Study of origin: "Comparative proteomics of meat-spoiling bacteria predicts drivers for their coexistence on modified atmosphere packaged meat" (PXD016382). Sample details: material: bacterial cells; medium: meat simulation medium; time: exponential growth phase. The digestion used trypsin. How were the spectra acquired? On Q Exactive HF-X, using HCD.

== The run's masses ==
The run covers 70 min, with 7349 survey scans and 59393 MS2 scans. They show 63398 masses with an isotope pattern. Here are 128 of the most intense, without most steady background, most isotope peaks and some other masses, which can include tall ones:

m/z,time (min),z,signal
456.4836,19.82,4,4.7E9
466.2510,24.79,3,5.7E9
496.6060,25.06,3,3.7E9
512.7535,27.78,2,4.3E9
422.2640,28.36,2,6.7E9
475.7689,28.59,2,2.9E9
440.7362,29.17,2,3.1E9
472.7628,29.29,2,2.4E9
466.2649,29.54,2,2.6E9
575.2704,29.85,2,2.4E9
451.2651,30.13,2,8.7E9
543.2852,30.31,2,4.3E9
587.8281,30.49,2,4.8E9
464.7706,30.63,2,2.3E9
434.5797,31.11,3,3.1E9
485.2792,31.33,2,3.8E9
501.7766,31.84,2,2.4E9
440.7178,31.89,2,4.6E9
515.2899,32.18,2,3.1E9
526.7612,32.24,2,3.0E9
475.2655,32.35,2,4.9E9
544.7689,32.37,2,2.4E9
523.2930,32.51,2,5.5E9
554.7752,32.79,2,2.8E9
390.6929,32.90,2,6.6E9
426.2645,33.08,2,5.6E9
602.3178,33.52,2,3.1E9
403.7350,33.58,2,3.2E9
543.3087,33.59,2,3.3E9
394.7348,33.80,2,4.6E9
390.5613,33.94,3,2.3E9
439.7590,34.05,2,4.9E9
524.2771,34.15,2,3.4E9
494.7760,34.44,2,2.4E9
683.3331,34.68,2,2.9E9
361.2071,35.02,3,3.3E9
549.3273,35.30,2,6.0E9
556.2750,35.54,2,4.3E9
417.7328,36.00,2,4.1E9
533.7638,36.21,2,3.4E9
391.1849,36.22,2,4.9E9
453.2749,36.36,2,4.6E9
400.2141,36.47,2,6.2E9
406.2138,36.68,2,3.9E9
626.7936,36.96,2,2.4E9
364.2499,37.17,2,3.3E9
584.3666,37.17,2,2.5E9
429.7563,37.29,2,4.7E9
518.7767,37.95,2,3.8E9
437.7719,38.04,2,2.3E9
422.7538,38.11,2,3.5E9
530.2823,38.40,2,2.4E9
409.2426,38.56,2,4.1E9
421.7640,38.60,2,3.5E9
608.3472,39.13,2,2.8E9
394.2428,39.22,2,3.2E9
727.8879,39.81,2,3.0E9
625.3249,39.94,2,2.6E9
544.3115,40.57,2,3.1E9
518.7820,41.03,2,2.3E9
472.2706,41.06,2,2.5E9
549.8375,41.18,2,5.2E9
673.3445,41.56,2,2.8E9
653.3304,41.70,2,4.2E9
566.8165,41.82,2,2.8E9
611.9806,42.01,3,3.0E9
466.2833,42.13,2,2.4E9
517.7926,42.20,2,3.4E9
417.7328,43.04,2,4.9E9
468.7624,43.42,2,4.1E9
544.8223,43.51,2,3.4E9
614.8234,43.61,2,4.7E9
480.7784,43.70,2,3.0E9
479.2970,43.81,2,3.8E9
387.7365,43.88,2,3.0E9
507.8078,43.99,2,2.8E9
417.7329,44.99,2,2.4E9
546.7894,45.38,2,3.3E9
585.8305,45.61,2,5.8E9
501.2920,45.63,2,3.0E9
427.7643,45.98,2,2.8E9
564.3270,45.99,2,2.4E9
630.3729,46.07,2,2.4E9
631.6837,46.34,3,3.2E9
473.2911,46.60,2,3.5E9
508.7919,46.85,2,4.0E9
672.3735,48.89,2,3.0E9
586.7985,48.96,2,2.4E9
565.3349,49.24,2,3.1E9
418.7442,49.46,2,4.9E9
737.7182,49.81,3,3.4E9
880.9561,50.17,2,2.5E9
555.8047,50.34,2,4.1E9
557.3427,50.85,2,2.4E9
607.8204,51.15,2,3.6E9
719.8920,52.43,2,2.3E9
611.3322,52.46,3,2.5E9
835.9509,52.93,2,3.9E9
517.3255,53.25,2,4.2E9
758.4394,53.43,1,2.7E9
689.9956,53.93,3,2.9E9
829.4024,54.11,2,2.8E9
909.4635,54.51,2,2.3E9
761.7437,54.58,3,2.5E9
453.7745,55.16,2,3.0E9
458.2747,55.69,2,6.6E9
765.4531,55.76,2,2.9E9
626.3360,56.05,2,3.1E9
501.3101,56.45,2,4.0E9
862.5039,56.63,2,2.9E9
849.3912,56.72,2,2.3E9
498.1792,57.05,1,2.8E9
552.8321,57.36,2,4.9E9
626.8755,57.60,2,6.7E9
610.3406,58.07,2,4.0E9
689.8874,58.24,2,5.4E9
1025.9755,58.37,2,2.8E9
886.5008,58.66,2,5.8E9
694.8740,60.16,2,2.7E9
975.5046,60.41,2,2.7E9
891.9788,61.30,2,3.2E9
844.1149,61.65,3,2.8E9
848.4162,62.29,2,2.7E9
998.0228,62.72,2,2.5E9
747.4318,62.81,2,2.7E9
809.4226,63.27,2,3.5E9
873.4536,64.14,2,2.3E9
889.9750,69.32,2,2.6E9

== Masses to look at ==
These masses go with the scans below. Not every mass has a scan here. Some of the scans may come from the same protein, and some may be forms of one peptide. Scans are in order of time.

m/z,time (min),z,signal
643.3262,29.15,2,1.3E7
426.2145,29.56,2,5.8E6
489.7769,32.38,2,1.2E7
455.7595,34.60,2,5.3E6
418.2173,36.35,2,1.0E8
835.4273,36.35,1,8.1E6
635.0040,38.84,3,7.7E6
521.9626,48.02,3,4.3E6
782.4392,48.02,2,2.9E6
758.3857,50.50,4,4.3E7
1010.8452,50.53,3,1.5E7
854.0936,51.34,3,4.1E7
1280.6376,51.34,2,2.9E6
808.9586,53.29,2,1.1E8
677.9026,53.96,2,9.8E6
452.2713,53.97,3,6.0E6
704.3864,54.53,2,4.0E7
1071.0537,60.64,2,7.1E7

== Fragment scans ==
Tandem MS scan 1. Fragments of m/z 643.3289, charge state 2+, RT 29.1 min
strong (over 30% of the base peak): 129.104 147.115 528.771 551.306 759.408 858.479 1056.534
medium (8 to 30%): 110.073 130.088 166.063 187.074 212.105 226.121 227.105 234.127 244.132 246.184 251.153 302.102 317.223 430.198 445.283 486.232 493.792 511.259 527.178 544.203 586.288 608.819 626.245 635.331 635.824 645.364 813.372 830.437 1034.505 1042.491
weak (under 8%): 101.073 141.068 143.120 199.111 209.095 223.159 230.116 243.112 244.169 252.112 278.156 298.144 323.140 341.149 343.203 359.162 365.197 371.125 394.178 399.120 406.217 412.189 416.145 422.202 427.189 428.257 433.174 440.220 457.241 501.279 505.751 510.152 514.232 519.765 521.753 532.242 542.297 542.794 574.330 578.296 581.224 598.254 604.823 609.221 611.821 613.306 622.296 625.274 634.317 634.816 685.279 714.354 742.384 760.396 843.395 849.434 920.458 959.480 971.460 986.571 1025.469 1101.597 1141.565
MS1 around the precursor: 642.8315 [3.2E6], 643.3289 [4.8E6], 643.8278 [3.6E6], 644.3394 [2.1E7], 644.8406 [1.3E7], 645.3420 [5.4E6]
Annotation:
101.073,imm. Q
110.073,imm. H
129.104,y1-H2O
130.088,y1-NH3
147.115,y1
223.159,a2
251.153,b2
278.156,y2
365.197,b3
406.217,y3
440.220,b8++
586.288,y10++
622.296,y5
634.317,parent-NH3++
634.816,parent-NH3++ iso1
920.458,y8
1034.505,y9
Match: IHNANLSEQMK selected as M+1, probability 0.85

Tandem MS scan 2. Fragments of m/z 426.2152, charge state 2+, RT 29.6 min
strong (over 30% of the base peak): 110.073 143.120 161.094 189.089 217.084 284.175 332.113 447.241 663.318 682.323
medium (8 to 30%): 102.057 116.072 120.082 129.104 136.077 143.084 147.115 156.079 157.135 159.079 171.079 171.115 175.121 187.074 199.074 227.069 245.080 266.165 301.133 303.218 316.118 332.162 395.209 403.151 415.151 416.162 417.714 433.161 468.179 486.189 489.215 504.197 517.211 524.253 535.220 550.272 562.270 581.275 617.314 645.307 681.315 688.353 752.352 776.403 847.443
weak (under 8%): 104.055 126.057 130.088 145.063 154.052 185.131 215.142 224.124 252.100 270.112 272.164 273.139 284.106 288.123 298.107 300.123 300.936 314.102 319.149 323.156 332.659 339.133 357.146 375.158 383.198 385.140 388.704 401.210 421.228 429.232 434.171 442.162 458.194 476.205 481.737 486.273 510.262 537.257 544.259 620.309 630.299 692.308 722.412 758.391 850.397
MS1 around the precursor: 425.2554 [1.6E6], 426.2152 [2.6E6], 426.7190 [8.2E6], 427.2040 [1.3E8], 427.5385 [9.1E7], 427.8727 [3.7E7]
Annotation:
102.057,imm. E
104.055,imm. M
143.120,a2
171.115,b2
175.121,y1
421.228,y3
486.273,y4-CH4SO
550.272,y4
617.314,y5-CH4SO
681.315,y5
688.353,y6-CH4SO
752.352,y6
Match: VAMEM(+15.99)VR, probability 0.90
Probable second peptide in the scan: TSEDAITDYHK (3+, m/z 427.20): y1 147.115, b2 189.089, y2 284.175, b4 433.161, y3 447.241, b5 504.197, y4 562.270, y5 663.318, y6 776.403, y7 847.443

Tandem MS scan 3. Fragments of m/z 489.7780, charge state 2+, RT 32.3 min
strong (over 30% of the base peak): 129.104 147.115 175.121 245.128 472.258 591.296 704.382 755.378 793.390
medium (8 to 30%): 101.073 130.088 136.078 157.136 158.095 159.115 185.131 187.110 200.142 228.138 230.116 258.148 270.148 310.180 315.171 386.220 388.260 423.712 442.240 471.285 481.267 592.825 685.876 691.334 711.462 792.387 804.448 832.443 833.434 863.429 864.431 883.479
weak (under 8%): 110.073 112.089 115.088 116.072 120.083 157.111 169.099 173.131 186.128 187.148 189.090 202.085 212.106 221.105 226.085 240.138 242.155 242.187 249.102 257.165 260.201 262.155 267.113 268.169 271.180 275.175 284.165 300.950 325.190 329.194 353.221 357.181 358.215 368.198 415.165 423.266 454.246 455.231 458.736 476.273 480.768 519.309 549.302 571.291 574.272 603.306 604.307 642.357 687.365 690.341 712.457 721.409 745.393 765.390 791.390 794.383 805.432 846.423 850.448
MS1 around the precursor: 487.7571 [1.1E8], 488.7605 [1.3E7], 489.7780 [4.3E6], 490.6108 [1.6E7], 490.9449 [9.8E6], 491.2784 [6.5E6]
Annotation:
101.073,imm. Q
112.089,imm. R-NH3
120.083,imm. F
129.104,y1-H2O
130.088,y1-NH3
147.115,y1
257.165,y2-H2O
258.148,y2-NH3
275.175,y2
329.194,b3
357.181,internal-DLQ
388.260,y3
476.273,b4
480.768,parent-H2O++
481.267,parent-NH3++
574.272,b5-NH3
591.296,b5
704.382,b6
804.448,a7
832.443,b7
Match: RTAFDLQK, probability 0.95

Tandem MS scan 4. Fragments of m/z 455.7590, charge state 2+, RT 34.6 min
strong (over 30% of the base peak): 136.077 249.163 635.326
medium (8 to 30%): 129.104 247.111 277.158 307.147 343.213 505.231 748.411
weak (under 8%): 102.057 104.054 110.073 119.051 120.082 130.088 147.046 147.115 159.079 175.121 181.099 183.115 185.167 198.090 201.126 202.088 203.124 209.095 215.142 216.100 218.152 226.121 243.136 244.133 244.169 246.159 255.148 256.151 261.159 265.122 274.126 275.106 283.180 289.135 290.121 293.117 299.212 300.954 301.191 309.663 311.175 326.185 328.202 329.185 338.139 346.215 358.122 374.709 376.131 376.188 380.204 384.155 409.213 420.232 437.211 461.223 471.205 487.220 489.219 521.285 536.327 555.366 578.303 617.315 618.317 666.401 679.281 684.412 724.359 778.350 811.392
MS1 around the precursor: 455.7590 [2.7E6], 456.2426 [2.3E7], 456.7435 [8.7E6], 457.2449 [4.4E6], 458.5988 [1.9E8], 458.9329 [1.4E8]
Annotation:
102.057,a1
175.121,y1
209.095,b2-H2O
246.159,y2
326.185,y3-NH3
338.139,b3-H2O
343.213,y3
437.211,b4-H2O
555.366,y5
666.401,y6-H2O
684.412,y6
Match: EPEVLPAR, probability 0.85

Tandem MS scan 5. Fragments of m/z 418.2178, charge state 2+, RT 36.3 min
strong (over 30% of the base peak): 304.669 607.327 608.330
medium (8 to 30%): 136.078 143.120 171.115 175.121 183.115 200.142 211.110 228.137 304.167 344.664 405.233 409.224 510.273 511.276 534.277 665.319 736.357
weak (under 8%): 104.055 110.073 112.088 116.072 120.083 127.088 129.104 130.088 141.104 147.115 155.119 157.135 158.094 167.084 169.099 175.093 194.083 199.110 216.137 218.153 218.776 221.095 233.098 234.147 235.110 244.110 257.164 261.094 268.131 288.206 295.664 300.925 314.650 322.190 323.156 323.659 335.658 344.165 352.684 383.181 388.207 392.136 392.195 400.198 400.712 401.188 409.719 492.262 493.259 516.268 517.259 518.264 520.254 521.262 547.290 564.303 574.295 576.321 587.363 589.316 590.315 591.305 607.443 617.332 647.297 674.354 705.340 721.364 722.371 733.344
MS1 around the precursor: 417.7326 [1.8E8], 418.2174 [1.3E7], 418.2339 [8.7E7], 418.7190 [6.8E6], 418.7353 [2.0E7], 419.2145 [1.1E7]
Against scan 2, the neutral mass is about 15.99 Da lighter. Shared peaks include that scan's b2 and y1. Moved by the same mass: scan 2's y3 to 405.233, y4 to 534.277, y5 to 665.319, y6 to 736.357.
Annotation:
104.055,imm. M
112.088,imm. R-NH3
143.120,a2
158.094,y1-NH3
171.115,b2
175.121,y1
257.164,y2-NH3
388.207,y3-NH3
392.136,internal-MEM
405.233,y3
516.268,y4-H2O
534.277,y4
665.319,y5
736.357,y6
Match: VAMEMVR, probability 0.99

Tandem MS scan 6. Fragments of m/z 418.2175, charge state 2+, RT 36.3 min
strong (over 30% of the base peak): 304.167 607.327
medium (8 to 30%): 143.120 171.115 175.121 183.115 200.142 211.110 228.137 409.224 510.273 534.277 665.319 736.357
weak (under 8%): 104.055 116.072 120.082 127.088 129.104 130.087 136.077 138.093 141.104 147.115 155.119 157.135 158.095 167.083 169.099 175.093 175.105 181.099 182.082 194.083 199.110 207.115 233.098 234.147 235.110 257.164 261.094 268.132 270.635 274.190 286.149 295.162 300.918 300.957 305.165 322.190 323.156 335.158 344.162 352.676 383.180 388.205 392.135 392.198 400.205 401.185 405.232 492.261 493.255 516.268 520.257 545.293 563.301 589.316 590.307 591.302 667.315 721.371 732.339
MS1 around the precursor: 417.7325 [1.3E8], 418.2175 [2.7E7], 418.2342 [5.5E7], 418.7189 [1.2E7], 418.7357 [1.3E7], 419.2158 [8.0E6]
The same precursor as scan 5 and at about the same time. The peaks in common include scan 5's b2, y1, y3, y4, y5 and y6.
Annotation:
104.055,imm. M
143.120,a2
158.095,y1-NH3
171.115,b2
175.121,y1
257.164,y2-NH3
274.190,y2
388.205,y3-NH3
392.135,internal-MEM
405.232,y3
516.268,y4-H2O
534.277,y4
665.319,y5
736.357,y6
Match: VAMEMVR, probability 0.99
Probable second peptide in the scan: LNPTSFR (2+, m/z 417.73): b2 228.137, y2 322.190, y3 409.224, y4 510.273, y5 607.327, y6 721.371

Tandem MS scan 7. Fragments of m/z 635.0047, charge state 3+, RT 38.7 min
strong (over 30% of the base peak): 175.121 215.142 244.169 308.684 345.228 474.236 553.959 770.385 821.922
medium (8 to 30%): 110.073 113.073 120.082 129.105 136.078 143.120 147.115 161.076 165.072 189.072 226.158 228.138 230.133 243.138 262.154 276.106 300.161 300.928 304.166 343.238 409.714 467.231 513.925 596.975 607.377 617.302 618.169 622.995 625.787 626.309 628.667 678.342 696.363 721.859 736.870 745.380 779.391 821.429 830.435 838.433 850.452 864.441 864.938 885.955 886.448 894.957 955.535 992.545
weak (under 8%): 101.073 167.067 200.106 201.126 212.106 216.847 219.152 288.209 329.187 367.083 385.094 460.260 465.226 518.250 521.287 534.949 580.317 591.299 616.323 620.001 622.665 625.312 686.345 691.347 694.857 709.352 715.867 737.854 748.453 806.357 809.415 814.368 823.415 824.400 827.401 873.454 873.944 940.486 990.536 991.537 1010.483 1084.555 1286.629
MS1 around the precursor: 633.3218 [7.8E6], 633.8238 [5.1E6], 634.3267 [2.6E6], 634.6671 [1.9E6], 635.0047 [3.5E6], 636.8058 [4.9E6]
Annotation:
175.121,y1
215.142,a2
243.138,b2
288.209,y2
300.161,b3
308.684,y5++
329.187,internal-GITG
345.228,y3
409.714,y7++
460.260,y4
465.226,y8-H2O++
474.236,y8++
534.949,y14+++
553.959,y15+++
596.975,y16+++
628.667,parent-H2O+++
686.345,y12-NH3++
694.857,y12++
736.870,y13-NH3++
745.380,y13++
770.385,b14-H2O++
779.391,b14++
821.429,y15-H2O++
821.922,y15-NH3++
830.435,y15++
864.441,b16++
864.938,b16++ iso1
885.955,y16-H2O++
886.448,y16-NH3++
894.957,y16++
955.535,b9
1286.629,b12
Match: IEGITGIRDESDRDGLR selected as M+1, probability 0.99

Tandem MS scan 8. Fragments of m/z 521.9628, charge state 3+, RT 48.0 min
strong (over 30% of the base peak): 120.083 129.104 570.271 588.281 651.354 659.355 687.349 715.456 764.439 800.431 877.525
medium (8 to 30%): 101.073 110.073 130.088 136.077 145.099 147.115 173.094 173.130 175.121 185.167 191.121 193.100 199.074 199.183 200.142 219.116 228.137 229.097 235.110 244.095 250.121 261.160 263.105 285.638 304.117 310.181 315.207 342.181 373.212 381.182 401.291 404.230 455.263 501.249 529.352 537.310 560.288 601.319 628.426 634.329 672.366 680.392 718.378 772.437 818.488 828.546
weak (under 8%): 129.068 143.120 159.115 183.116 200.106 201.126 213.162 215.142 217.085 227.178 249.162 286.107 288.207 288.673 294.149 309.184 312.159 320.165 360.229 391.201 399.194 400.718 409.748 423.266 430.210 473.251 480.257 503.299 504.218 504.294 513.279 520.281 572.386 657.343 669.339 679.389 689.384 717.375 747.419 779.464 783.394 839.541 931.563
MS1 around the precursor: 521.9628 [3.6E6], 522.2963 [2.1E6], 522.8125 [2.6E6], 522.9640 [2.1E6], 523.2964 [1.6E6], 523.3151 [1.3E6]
Annotation:
129.104,y1-H2O
130.088,y1-NH3
136.077,imm. Y
147.115,y1
185.167,internal-VI-CO
199.183,internal-IL-CO
200.142,internal-LN-CO
213.162,internal-VI
227.178,internal-IL
228.137,internal-LN
229.097,internal-NN
285.638,b6-H2O++
310.181,y2
342.181,internal-LNN
391.201,internal-NLY
400.718,b8++
423.266,y3
430.210,b4
455.263,internal-ILNN
473.251,a5
501.249,b5
520.281,y4-NH3
537.310,y4
560.288,a6
570.271,b6-H2O
588.281,b6
634.329,y5-NH3
651.354,y5
659.355,a7
669.339,b7-H2O
687.349,b7
747.419,y6-NH3
764.439,y6
772.437,a8
800.431,b8
877.525,y7
Match: RDASASVILNNLYK, probability 0.99

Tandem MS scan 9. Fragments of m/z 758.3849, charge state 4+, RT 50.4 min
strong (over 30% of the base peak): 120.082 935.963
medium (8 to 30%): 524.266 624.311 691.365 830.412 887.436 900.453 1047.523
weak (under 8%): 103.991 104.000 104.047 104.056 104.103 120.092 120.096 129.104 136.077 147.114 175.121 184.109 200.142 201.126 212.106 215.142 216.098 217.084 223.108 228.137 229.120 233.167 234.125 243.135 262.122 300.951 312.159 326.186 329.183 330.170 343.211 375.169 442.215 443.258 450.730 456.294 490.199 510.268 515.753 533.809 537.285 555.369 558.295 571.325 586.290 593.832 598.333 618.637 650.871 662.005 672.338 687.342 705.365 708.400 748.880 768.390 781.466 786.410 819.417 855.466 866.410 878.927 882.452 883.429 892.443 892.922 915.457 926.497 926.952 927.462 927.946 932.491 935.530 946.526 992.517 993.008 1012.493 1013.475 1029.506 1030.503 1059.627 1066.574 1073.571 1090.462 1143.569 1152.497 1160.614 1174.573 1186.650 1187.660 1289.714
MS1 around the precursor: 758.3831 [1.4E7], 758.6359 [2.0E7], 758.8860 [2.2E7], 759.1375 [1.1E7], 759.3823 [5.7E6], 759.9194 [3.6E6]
Against scan 4, the neutral mass is about 2120.01 Da heavier. Recurring here: scan 4's y1, y3 and y5.
Annotation:
120.082,imm. F
136.077,imm. Y
175.121,y1
184.109,internal-PN-CO
200.142,internal-LN-CO
201.126,a2
212.106,internal-PN
217.084,internal-DT
228.137,internal-LN
229.120,b2
234.125,internal-NF-CO
262.122,internal-NF
326.186,y3-NH3
343.211,y3
375.169,internal-PNY
442.215,b8-NH3++
450.730,b8++
456.294,y4
490.199,internal-PNYD
515.753,b9-NH3++
524.266,b9++
533.809,y9++
555.369,y5
558.295,a5
586.290,b5
598.333,y10++
624.311,y16+++
662.005,y17+++
687.342,b6
691.365,y12++
748.880,y13++
768.390,b7-H2O
781.466,y7
786.410,b7
830.412,y14++
878.927,y15-NH3++
883.429,b8-NH3
887.436,y15++
900.453,b8
926.952,y16-H2O++
935.963,y16++
1029.506,b9-H2O
1030.503,b9-NH3
1047.523,b9
1160.614,b10
Match: DLNKDTVNFIPNYDGEEREPEVLPAR, probability 0.99

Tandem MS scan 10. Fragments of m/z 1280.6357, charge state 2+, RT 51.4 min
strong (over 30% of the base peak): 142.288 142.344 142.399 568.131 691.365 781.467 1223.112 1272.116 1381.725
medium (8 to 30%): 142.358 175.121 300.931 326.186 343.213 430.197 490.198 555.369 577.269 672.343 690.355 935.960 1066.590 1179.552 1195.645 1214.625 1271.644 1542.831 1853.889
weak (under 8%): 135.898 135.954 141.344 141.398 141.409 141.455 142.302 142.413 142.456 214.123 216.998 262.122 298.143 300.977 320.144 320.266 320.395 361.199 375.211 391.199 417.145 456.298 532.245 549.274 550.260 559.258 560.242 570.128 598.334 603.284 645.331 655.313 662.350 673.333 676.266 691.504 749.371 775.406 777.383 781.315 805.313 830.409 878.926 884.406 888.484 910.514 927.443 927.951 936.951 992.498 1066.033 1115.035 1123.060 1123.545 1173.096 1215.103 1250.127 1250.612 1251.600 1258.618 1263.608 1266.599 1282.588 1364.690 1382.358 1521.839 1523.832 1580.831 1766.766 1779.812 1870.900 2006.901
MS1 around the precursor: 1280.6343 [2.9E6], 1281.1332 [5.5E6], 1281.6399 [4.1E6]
Relative to scan 9, the neutral mass is about 470.25 Da lighter. Recurring here: scan 9's y1, y3, y4, y5, y7, y12++, y14++ and y16++. Moved by the same mass: that scan's b8 to 430.197 (b4 here), b9 to 577.269 (b5 here), b10 to 690.355 (b6 here).
Annotation:
175.121,y1
214.123,internal-VN
262.122,internal-NF
298.143,b3-H2O
326.186,y3-NH3
343.213,y3
430.197,b4
456.298,y4
490.198,internal-PNYD
549.274,a5
555.369,y5
559.258,b5-H2O
560.242,b5-NH3
577.269,b5
672.343,b6-H2O
673.333,b6-NH3
676.266,internal-PNYDGE
690.355,b6
691.365,y12++
781.467,y7
830.409,y14++
878.926,y15-NH3++
910.514,y8
927.443,y16-NH3++
927.951,y16-NH3++ iso1
935.960,y16++
992.498,y17++
1066.033,y18++
1123.060,y19++
1179.552,b10
1195.645,y10
1214.625,y21-NH3++
1223.112,y21++
1271.644,parent-H2O++
1272.116,parent-NH3++
1364.690,y12-NH3
1381.725,y12
1779.812,b15
1853.889,y16-NH3
1870.900,y16
Match: DTVNFIPNYDGEEREPEVLPAR, probability 0.99

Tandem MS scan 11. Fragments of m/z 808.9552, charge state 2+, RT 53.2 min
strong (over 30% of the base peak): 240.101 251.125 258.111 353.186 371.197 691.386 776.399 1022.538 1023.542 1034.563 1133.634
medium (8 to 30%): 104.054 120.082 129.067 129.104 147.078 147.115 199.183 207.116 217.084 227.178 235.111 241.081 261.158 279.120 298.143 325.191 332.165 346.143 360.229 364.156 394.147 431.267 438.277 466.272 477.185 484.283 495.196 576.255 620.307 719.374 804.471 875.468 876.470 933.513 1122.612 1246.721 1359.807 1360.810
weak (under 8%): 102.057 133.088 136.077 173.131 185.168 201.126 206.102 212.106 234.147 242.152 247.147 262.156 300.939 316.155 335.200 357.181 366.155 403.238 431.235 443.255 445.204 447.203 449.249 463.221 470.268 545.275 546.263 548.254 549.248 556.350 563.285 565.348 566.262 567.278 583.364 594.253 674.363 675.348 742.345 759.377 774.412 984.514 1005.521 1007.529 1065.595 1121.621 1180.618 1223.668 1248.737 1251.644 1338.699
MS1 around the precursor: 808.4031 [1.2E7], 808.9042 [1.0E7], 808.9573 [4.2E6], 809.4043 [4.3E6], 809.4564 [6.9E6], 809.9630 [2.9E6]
Annotation:
102.057,a1
129.104,y1-H2O
136.077,imm. Y
147.115,y1
173.131,internal-VT-CO
199.183,internal-II-CO
201.126,internal-VT
207.116,internal-YA-CO
227.178,internal-II
235.111,internal-YA
240.101,b2-H2O
242.152,internal-QI
258.111,b2
261.158,y2
332.165,internal-PYA
353.186,b3-H2O
360.229,y3
371.197,b3
431.235,internal-PYAV
431.267,y4
443.255,internal-IVTE
466.272,b4-H2O
484.283,b4
545.275,internal-PYAVN
674.363,y6-NH3
691.386,y6
804.471,y7
933.513,y8
1034.563,y9
1133.634,y10
1246.721,y11
1359.807,y12
1360.810,y12 iso1
Match: EQIIVTELPYAVNK, probability 0.99

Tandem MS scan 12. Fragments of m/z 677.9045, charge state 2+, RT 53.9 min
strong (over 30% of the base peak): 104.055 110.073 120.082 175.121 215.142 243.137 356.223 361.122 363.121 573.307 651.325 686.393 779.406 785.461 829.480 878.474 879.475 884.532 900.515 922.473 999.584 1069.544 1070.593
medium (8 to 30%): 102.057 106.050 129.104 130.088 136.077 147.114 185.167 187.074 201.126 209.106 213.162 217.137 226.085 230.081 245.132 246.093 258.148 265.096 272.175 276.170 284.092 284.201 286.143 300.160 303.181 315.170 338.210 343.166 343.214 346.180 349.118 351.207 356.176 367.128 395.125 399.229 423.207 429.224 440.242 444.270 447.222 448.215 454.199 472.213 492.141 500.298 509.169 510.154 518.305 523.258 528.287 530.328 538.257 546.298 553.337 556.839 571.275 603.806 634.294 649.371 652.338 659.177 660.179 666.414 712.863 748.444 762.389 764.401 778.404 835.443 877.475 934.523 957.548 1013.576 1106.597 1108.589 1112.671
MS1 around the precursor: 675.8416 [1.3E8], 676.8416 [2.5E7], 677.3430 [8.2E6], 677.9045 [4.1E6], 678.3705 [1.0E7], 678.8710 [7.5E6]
Annotation:
102.057,a1
110.073,imm. H
136.077,imm. Y
175.121,y1
215.142,a2
243.137,b2
284.201,internal-LVA
303.181,y2
338.210,b3-H2O
356.223,b3
440.242,y3
500.298,y8++
556.839,y9++
666.414,y5
829.480,y6
900.515,y7
999.584,y8
1112.671,y9
Match: EILVAYLIHQR, probability 0.99

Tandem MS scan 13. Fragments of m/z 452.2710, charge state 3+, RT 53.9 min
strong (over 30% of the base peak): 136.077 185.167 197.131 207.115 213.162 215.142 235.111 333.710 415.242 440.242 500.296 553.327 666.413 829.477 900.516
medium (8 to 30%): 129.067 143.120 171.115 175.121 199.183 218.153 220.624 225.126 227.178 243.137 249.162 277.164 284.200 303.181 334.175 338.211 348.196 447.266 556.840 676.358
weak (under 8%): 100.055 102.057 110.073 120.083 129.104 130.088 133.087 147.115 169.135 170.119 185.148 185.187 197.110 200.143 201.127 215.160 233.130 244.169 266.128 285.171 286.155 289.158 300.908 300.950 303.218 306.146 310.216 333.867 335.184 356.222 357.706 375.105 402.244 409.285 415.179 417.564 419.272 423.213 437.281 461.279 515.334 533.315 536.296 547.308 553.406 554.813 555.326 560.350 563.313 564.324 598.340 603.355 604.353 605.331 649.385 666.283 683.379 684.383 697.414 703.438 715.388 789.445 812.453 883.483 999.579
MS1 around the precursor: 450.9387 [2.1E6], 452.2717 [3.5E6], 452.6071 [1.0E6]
Same neutral mass as scan 12, in a different charge state and at about the same time. The peaks in common include scan 12's y2, y3, y5, y6, y7, y8, y8++ and y9++.
Annotation:
102.057,a1
110.073,imm. H
136.077,imm. Y
143.120,internal-VA-CO
171.115,internal-VA
175.121,y1
185.167,internal-LV-CO
199.183,internal-IL-CO
207.115,internal-AY-CO
213.162,internal-LV
215.142,a2
220.624,y3++
225.126,b2-H2O
227.178,internal-IL
235.111,internal-AY
243.137,b2
266.128,internal-HQ
277.164,y4++
284.200,internal-LVA
285.171,y2-H2O
286.155,y2-NH3
303.181,y2
333.710,y5++
333.867,y8+++
338.211,b3-H2O
348.196,internal-AYL
356.222,b3
415.242,y6++
423.213,y3-NH3
437.281,b4-H2O
440.242,y3
447.266,internal-LVAY
461.279,internal-AYLI
500.296,y8++
536.296,y4-NH3
553.327,y4
556.840,y9++
649.385,y5-NH3
666.413,y5
812.453,y6-NH3
829.477,y6
883.483,y7-NH3
900.516,y7
999.579,y8
Match: EILVAYLIHQR, probability 0.99

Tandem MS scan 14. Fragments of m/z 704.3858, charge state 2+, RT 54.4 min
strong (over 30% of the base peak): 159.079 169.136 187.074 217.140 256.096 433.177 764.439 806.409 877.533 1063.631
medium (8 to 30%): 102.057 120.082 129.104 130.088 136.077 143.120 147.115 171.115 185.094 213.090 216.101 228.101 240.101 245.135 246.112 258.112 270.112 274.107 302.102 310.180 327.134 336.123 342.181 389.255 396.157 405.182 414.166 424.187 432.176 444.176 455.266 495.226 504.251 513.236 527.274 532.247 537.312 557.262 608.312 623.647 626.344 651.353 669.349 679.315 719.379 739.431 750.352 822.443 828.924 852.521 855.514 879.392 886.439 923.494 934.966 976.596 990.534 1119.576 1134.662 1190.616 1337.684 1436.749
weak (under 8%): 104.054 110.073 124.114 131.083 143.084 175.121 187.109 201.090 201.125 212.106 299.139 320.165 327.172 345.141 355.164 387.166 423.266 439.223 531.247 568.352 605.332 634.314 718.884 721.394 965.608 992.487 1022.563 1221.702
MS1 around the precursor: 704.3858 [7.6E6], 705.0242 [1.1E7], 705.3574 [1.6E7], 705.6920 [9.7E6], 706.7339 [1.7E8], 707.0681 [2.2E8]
Relative to scan 8, this peptide measures about 156.11 Da lighter. Shared peaks include that scan's y1, y2, y3, y4, y5, y6 and y7. Shifted by that mass: scan 8's b4 to 274.107 (b3 here), b5 to 345.141 (b4 here), b6 to 432.176 (b5 here), b7 to 531.247 (b6 here).
Annotation:
129.104,y1-H2O
130.088,y1-NH3
136.077,imm. Y
147.115,y1
159.079,a2
187.074,b2
246.112,a3
256.096,b3-H2O
274.107,b3
310.180,y2
327.134,b4-H2O
342.181,internal-LNN
345.141,b4
414.166,b5-H2O
423.266,y3
432.176,b5
455.266,internal-ILNN
513.236,b6-H2O
531.247,b6
537.312,y4
651.353,y5
764.439,y6
877.533,y7
976.596,y8
1063.631,y9
1134.662,y10
1221.702,y11
Match: DASASVILNNLYK, probability 0.99
Probable second peptide in the scan: IMPDGYVFAELASNTDNKK (3+, m/z 705.02): b2 245.135, y3 389.255, y5 605.332, y6 719.379, y7 806.409, y9 990.534, y10 1119.576, y11 1190.616, y12 1337.684, y13 1436.749

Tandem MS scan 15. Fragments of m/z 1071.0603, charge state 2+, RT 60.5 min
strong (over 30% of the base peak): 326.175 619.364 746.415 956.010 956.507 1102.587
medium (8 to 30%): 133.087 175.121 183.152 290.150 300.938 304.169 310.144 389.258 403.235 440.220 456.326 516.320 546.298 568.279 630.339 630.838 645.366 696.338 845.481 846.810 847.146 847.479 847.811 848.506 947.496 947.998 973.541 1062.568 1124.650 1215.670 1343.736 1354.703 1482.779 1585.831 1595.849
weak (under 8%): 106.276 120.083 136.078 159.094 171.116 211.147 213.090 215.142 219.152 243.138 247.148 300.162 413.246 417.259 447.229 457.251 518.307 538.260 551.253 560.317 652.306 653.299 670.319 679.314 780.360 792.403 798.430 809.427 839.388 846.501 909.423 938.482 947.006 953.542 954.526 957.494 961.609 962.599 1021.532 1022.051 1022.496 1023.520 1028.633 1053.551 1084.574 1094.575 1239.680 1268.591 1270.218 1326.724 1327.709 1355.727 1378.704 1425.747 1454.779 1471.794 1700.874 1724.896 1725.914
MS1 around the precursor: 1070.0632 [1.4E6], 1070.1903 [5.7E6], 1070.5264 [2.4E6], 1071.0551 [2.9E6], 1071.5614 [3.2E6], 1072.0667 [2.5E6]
Annotation:
175.121,y1
183.152,internal-PL-CO
211.147,internal-PL
213.090,b2-H2O
215.142,internal-IE-CO
243.138,internal-IE
290.150,y2
300.162,a3
310.144,b3-H2O
326.175,internal-PLD
403.235,y3
440.220,internal-PLDN
516.320,y4
538.260,b5-H2O
568.279,internal-PLDNQ
645.366,y5
652.306,b6-H2O
670.319,b6
696.338,internal-PLDNQQ
746.415,y6
780.360,b7-H2O
845.481,y7
947.006,y16-H2O++
947.496,y16-NH3++
947.998,y16-NH3++ iso1
956.010,y16++
956.507,y8-NH3
973.541,y8
1022.496,b9-NH3
1084.574,y9-H2O
1102.587,y9
1215.670,y10
1343.736,y11
1454.779,y12-NH3
1471.794,y12
1585.831,y13
1700.874,y14
Match: ETPLDNQQIEQVTELLDR, probability 0.90
Probable second peptide in the scan: VFGLELGADDYITKPFSLR (2+, m/z 1071.08): b2 247.148, b3 304.169, b5 546.298, y5 619.364, y7 848.506, y10 1239.680, y12 1425.747, y13 1482.779, y15 1724.896

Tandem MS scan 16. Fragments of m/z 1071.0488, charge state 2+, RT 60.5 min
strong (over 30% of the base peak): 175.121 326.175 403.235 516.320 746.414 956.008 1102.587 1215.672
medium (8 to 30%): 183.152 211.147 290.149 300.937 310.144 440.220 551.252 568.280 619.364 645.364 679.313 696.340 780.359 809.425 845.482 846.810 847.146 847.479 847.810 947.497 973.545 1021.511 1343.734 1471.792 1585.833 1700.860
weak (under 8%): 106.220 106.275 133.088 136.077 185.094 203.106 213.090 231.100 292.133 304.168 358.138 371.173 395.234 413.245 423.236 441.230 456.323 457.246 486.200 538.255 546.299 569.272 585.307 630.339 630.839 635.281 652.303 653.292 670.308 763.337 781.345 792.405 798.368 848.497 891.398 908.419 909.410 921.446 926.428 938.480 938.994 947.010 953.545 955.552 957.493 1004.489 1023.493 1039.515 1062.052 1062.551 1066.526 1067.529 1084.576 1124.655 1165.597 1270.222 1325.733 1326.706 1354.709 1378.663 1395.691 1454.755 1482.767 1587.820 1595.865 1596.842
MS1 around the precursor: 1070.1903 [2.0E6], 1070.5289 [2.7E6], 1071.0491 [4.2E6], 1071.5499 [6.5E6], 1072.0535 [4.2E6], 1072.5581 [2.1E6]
The same precursor as scan 15 and at about the same time. Shared peaks include scan 15's y8, y9, y10, y11, y12, y13, y14 and y16++.
Annotation:
175.121,y1
183.152,internal-PL-CO
203.106,a2
211.147,internal-PL
213.090,b2-H2O
231.100,b2
290.149,y2
310.144,b3-H2O
326.175,internal-PLD
358.138,internal-DNQ
371.173,internal-NQQ
403.235,y3
440.220,internal-PLDN
486.200,internal-DNQQ
516.320,y4
538.255,b5-H2O
568.280,internal-PLDNQ
645.364,y5
652.303,b6-H2O
653.292,b6-NH3
670.308,b6
696.340,internal-PLDNQQ
746.414,y6
780.359,b7-H2O
781.345,b7-NH3
798.368,b7
845.482,y7
908.419,b8-H2O
909.410,b8-NH3
926.428,b8
947.010,y16-H2O++
947.497,y16-NH3++
956.008,y16++
973.545,y8
1021.511,b9-H2O
1039.515,b9
1062.052,parent-H2O++
1062.551,parent-H2O++ iso1
1084.576,y9-H2O
1102.587,y9
1215.672,y10
1325.733,y11-H2O
1326.706,y11-NH3
1343.734,y11
1378.663,b12-NH3
1395.691,b12
1454.755,y12-NH3
1471.792,y12
1585.833,y13
1700.860,y14
Match: ETPLDNQQIEQVTELLDR, probability 0.99
Probable second peptide in the scan: VFGLELGADDYITKPFSLR (2+, m/z 1071.08): b3 304.168, b5 546.299, y5 619.364, y9 1124.655, y11 1354.709, y13 1482.767, y14 1595.865

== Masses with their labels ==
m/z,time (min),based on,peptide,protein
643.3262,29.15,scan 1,IHNANLSEQMK selected as M+1,gyrA
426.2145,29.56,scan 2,VAMEM(+15.99)VR,gyrA
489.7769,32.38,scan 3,RTAFDLQK,gyrA
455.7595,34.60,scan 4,EPEVLPAR,gyrA
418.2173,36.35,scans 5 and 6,VAMEMVR,gyrA
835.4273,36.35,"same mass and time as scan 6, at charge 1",VAMEMVR,gyrA
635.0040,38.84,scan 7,IEGITGIRDESDRDGLR selected as M+1,gyrA
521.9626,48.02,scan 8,RDASASVILNNLYK,gyrA
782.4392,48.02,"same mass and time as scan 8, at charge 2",RDASASVILNNLYK,gyrA
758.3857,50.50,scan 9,DLNKDTVNFIPNYDGEEREPEVLPAR,gyrA
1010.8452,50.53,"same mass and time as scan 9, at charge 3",DLNKDTVNFIPNYDGEEREPEVLPAR,gyrA
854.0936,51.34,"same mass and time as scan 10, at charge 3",DTVNFIPNYDGEEREPEVLPAR,gyrA
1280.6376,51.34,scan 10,DTVNFIPNYDGEEREPEVLPAR,gyrA
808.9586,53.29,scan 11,EQIIVTELPYAVNK,gyrA
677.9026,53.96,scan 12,EILVAYLIHQR,gyrA
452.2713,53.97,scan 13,EILVAYLIHQR,gyrA
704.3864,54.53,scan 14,DASASVILNNLYK,gyrA
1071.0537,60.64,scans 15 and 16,ETPLDNQQIEQVTELLDR,a variant or close relative of gyrA

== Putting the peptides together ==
- Scans 1, 2, 3, 4, 5, 6, 7, 8, 9, 10, 11, 12, 13, 14, 15 and 16: 12 peptides of DNA gyrase subunit A (gyrA, A0ABP2B7P3) or of its close relatives.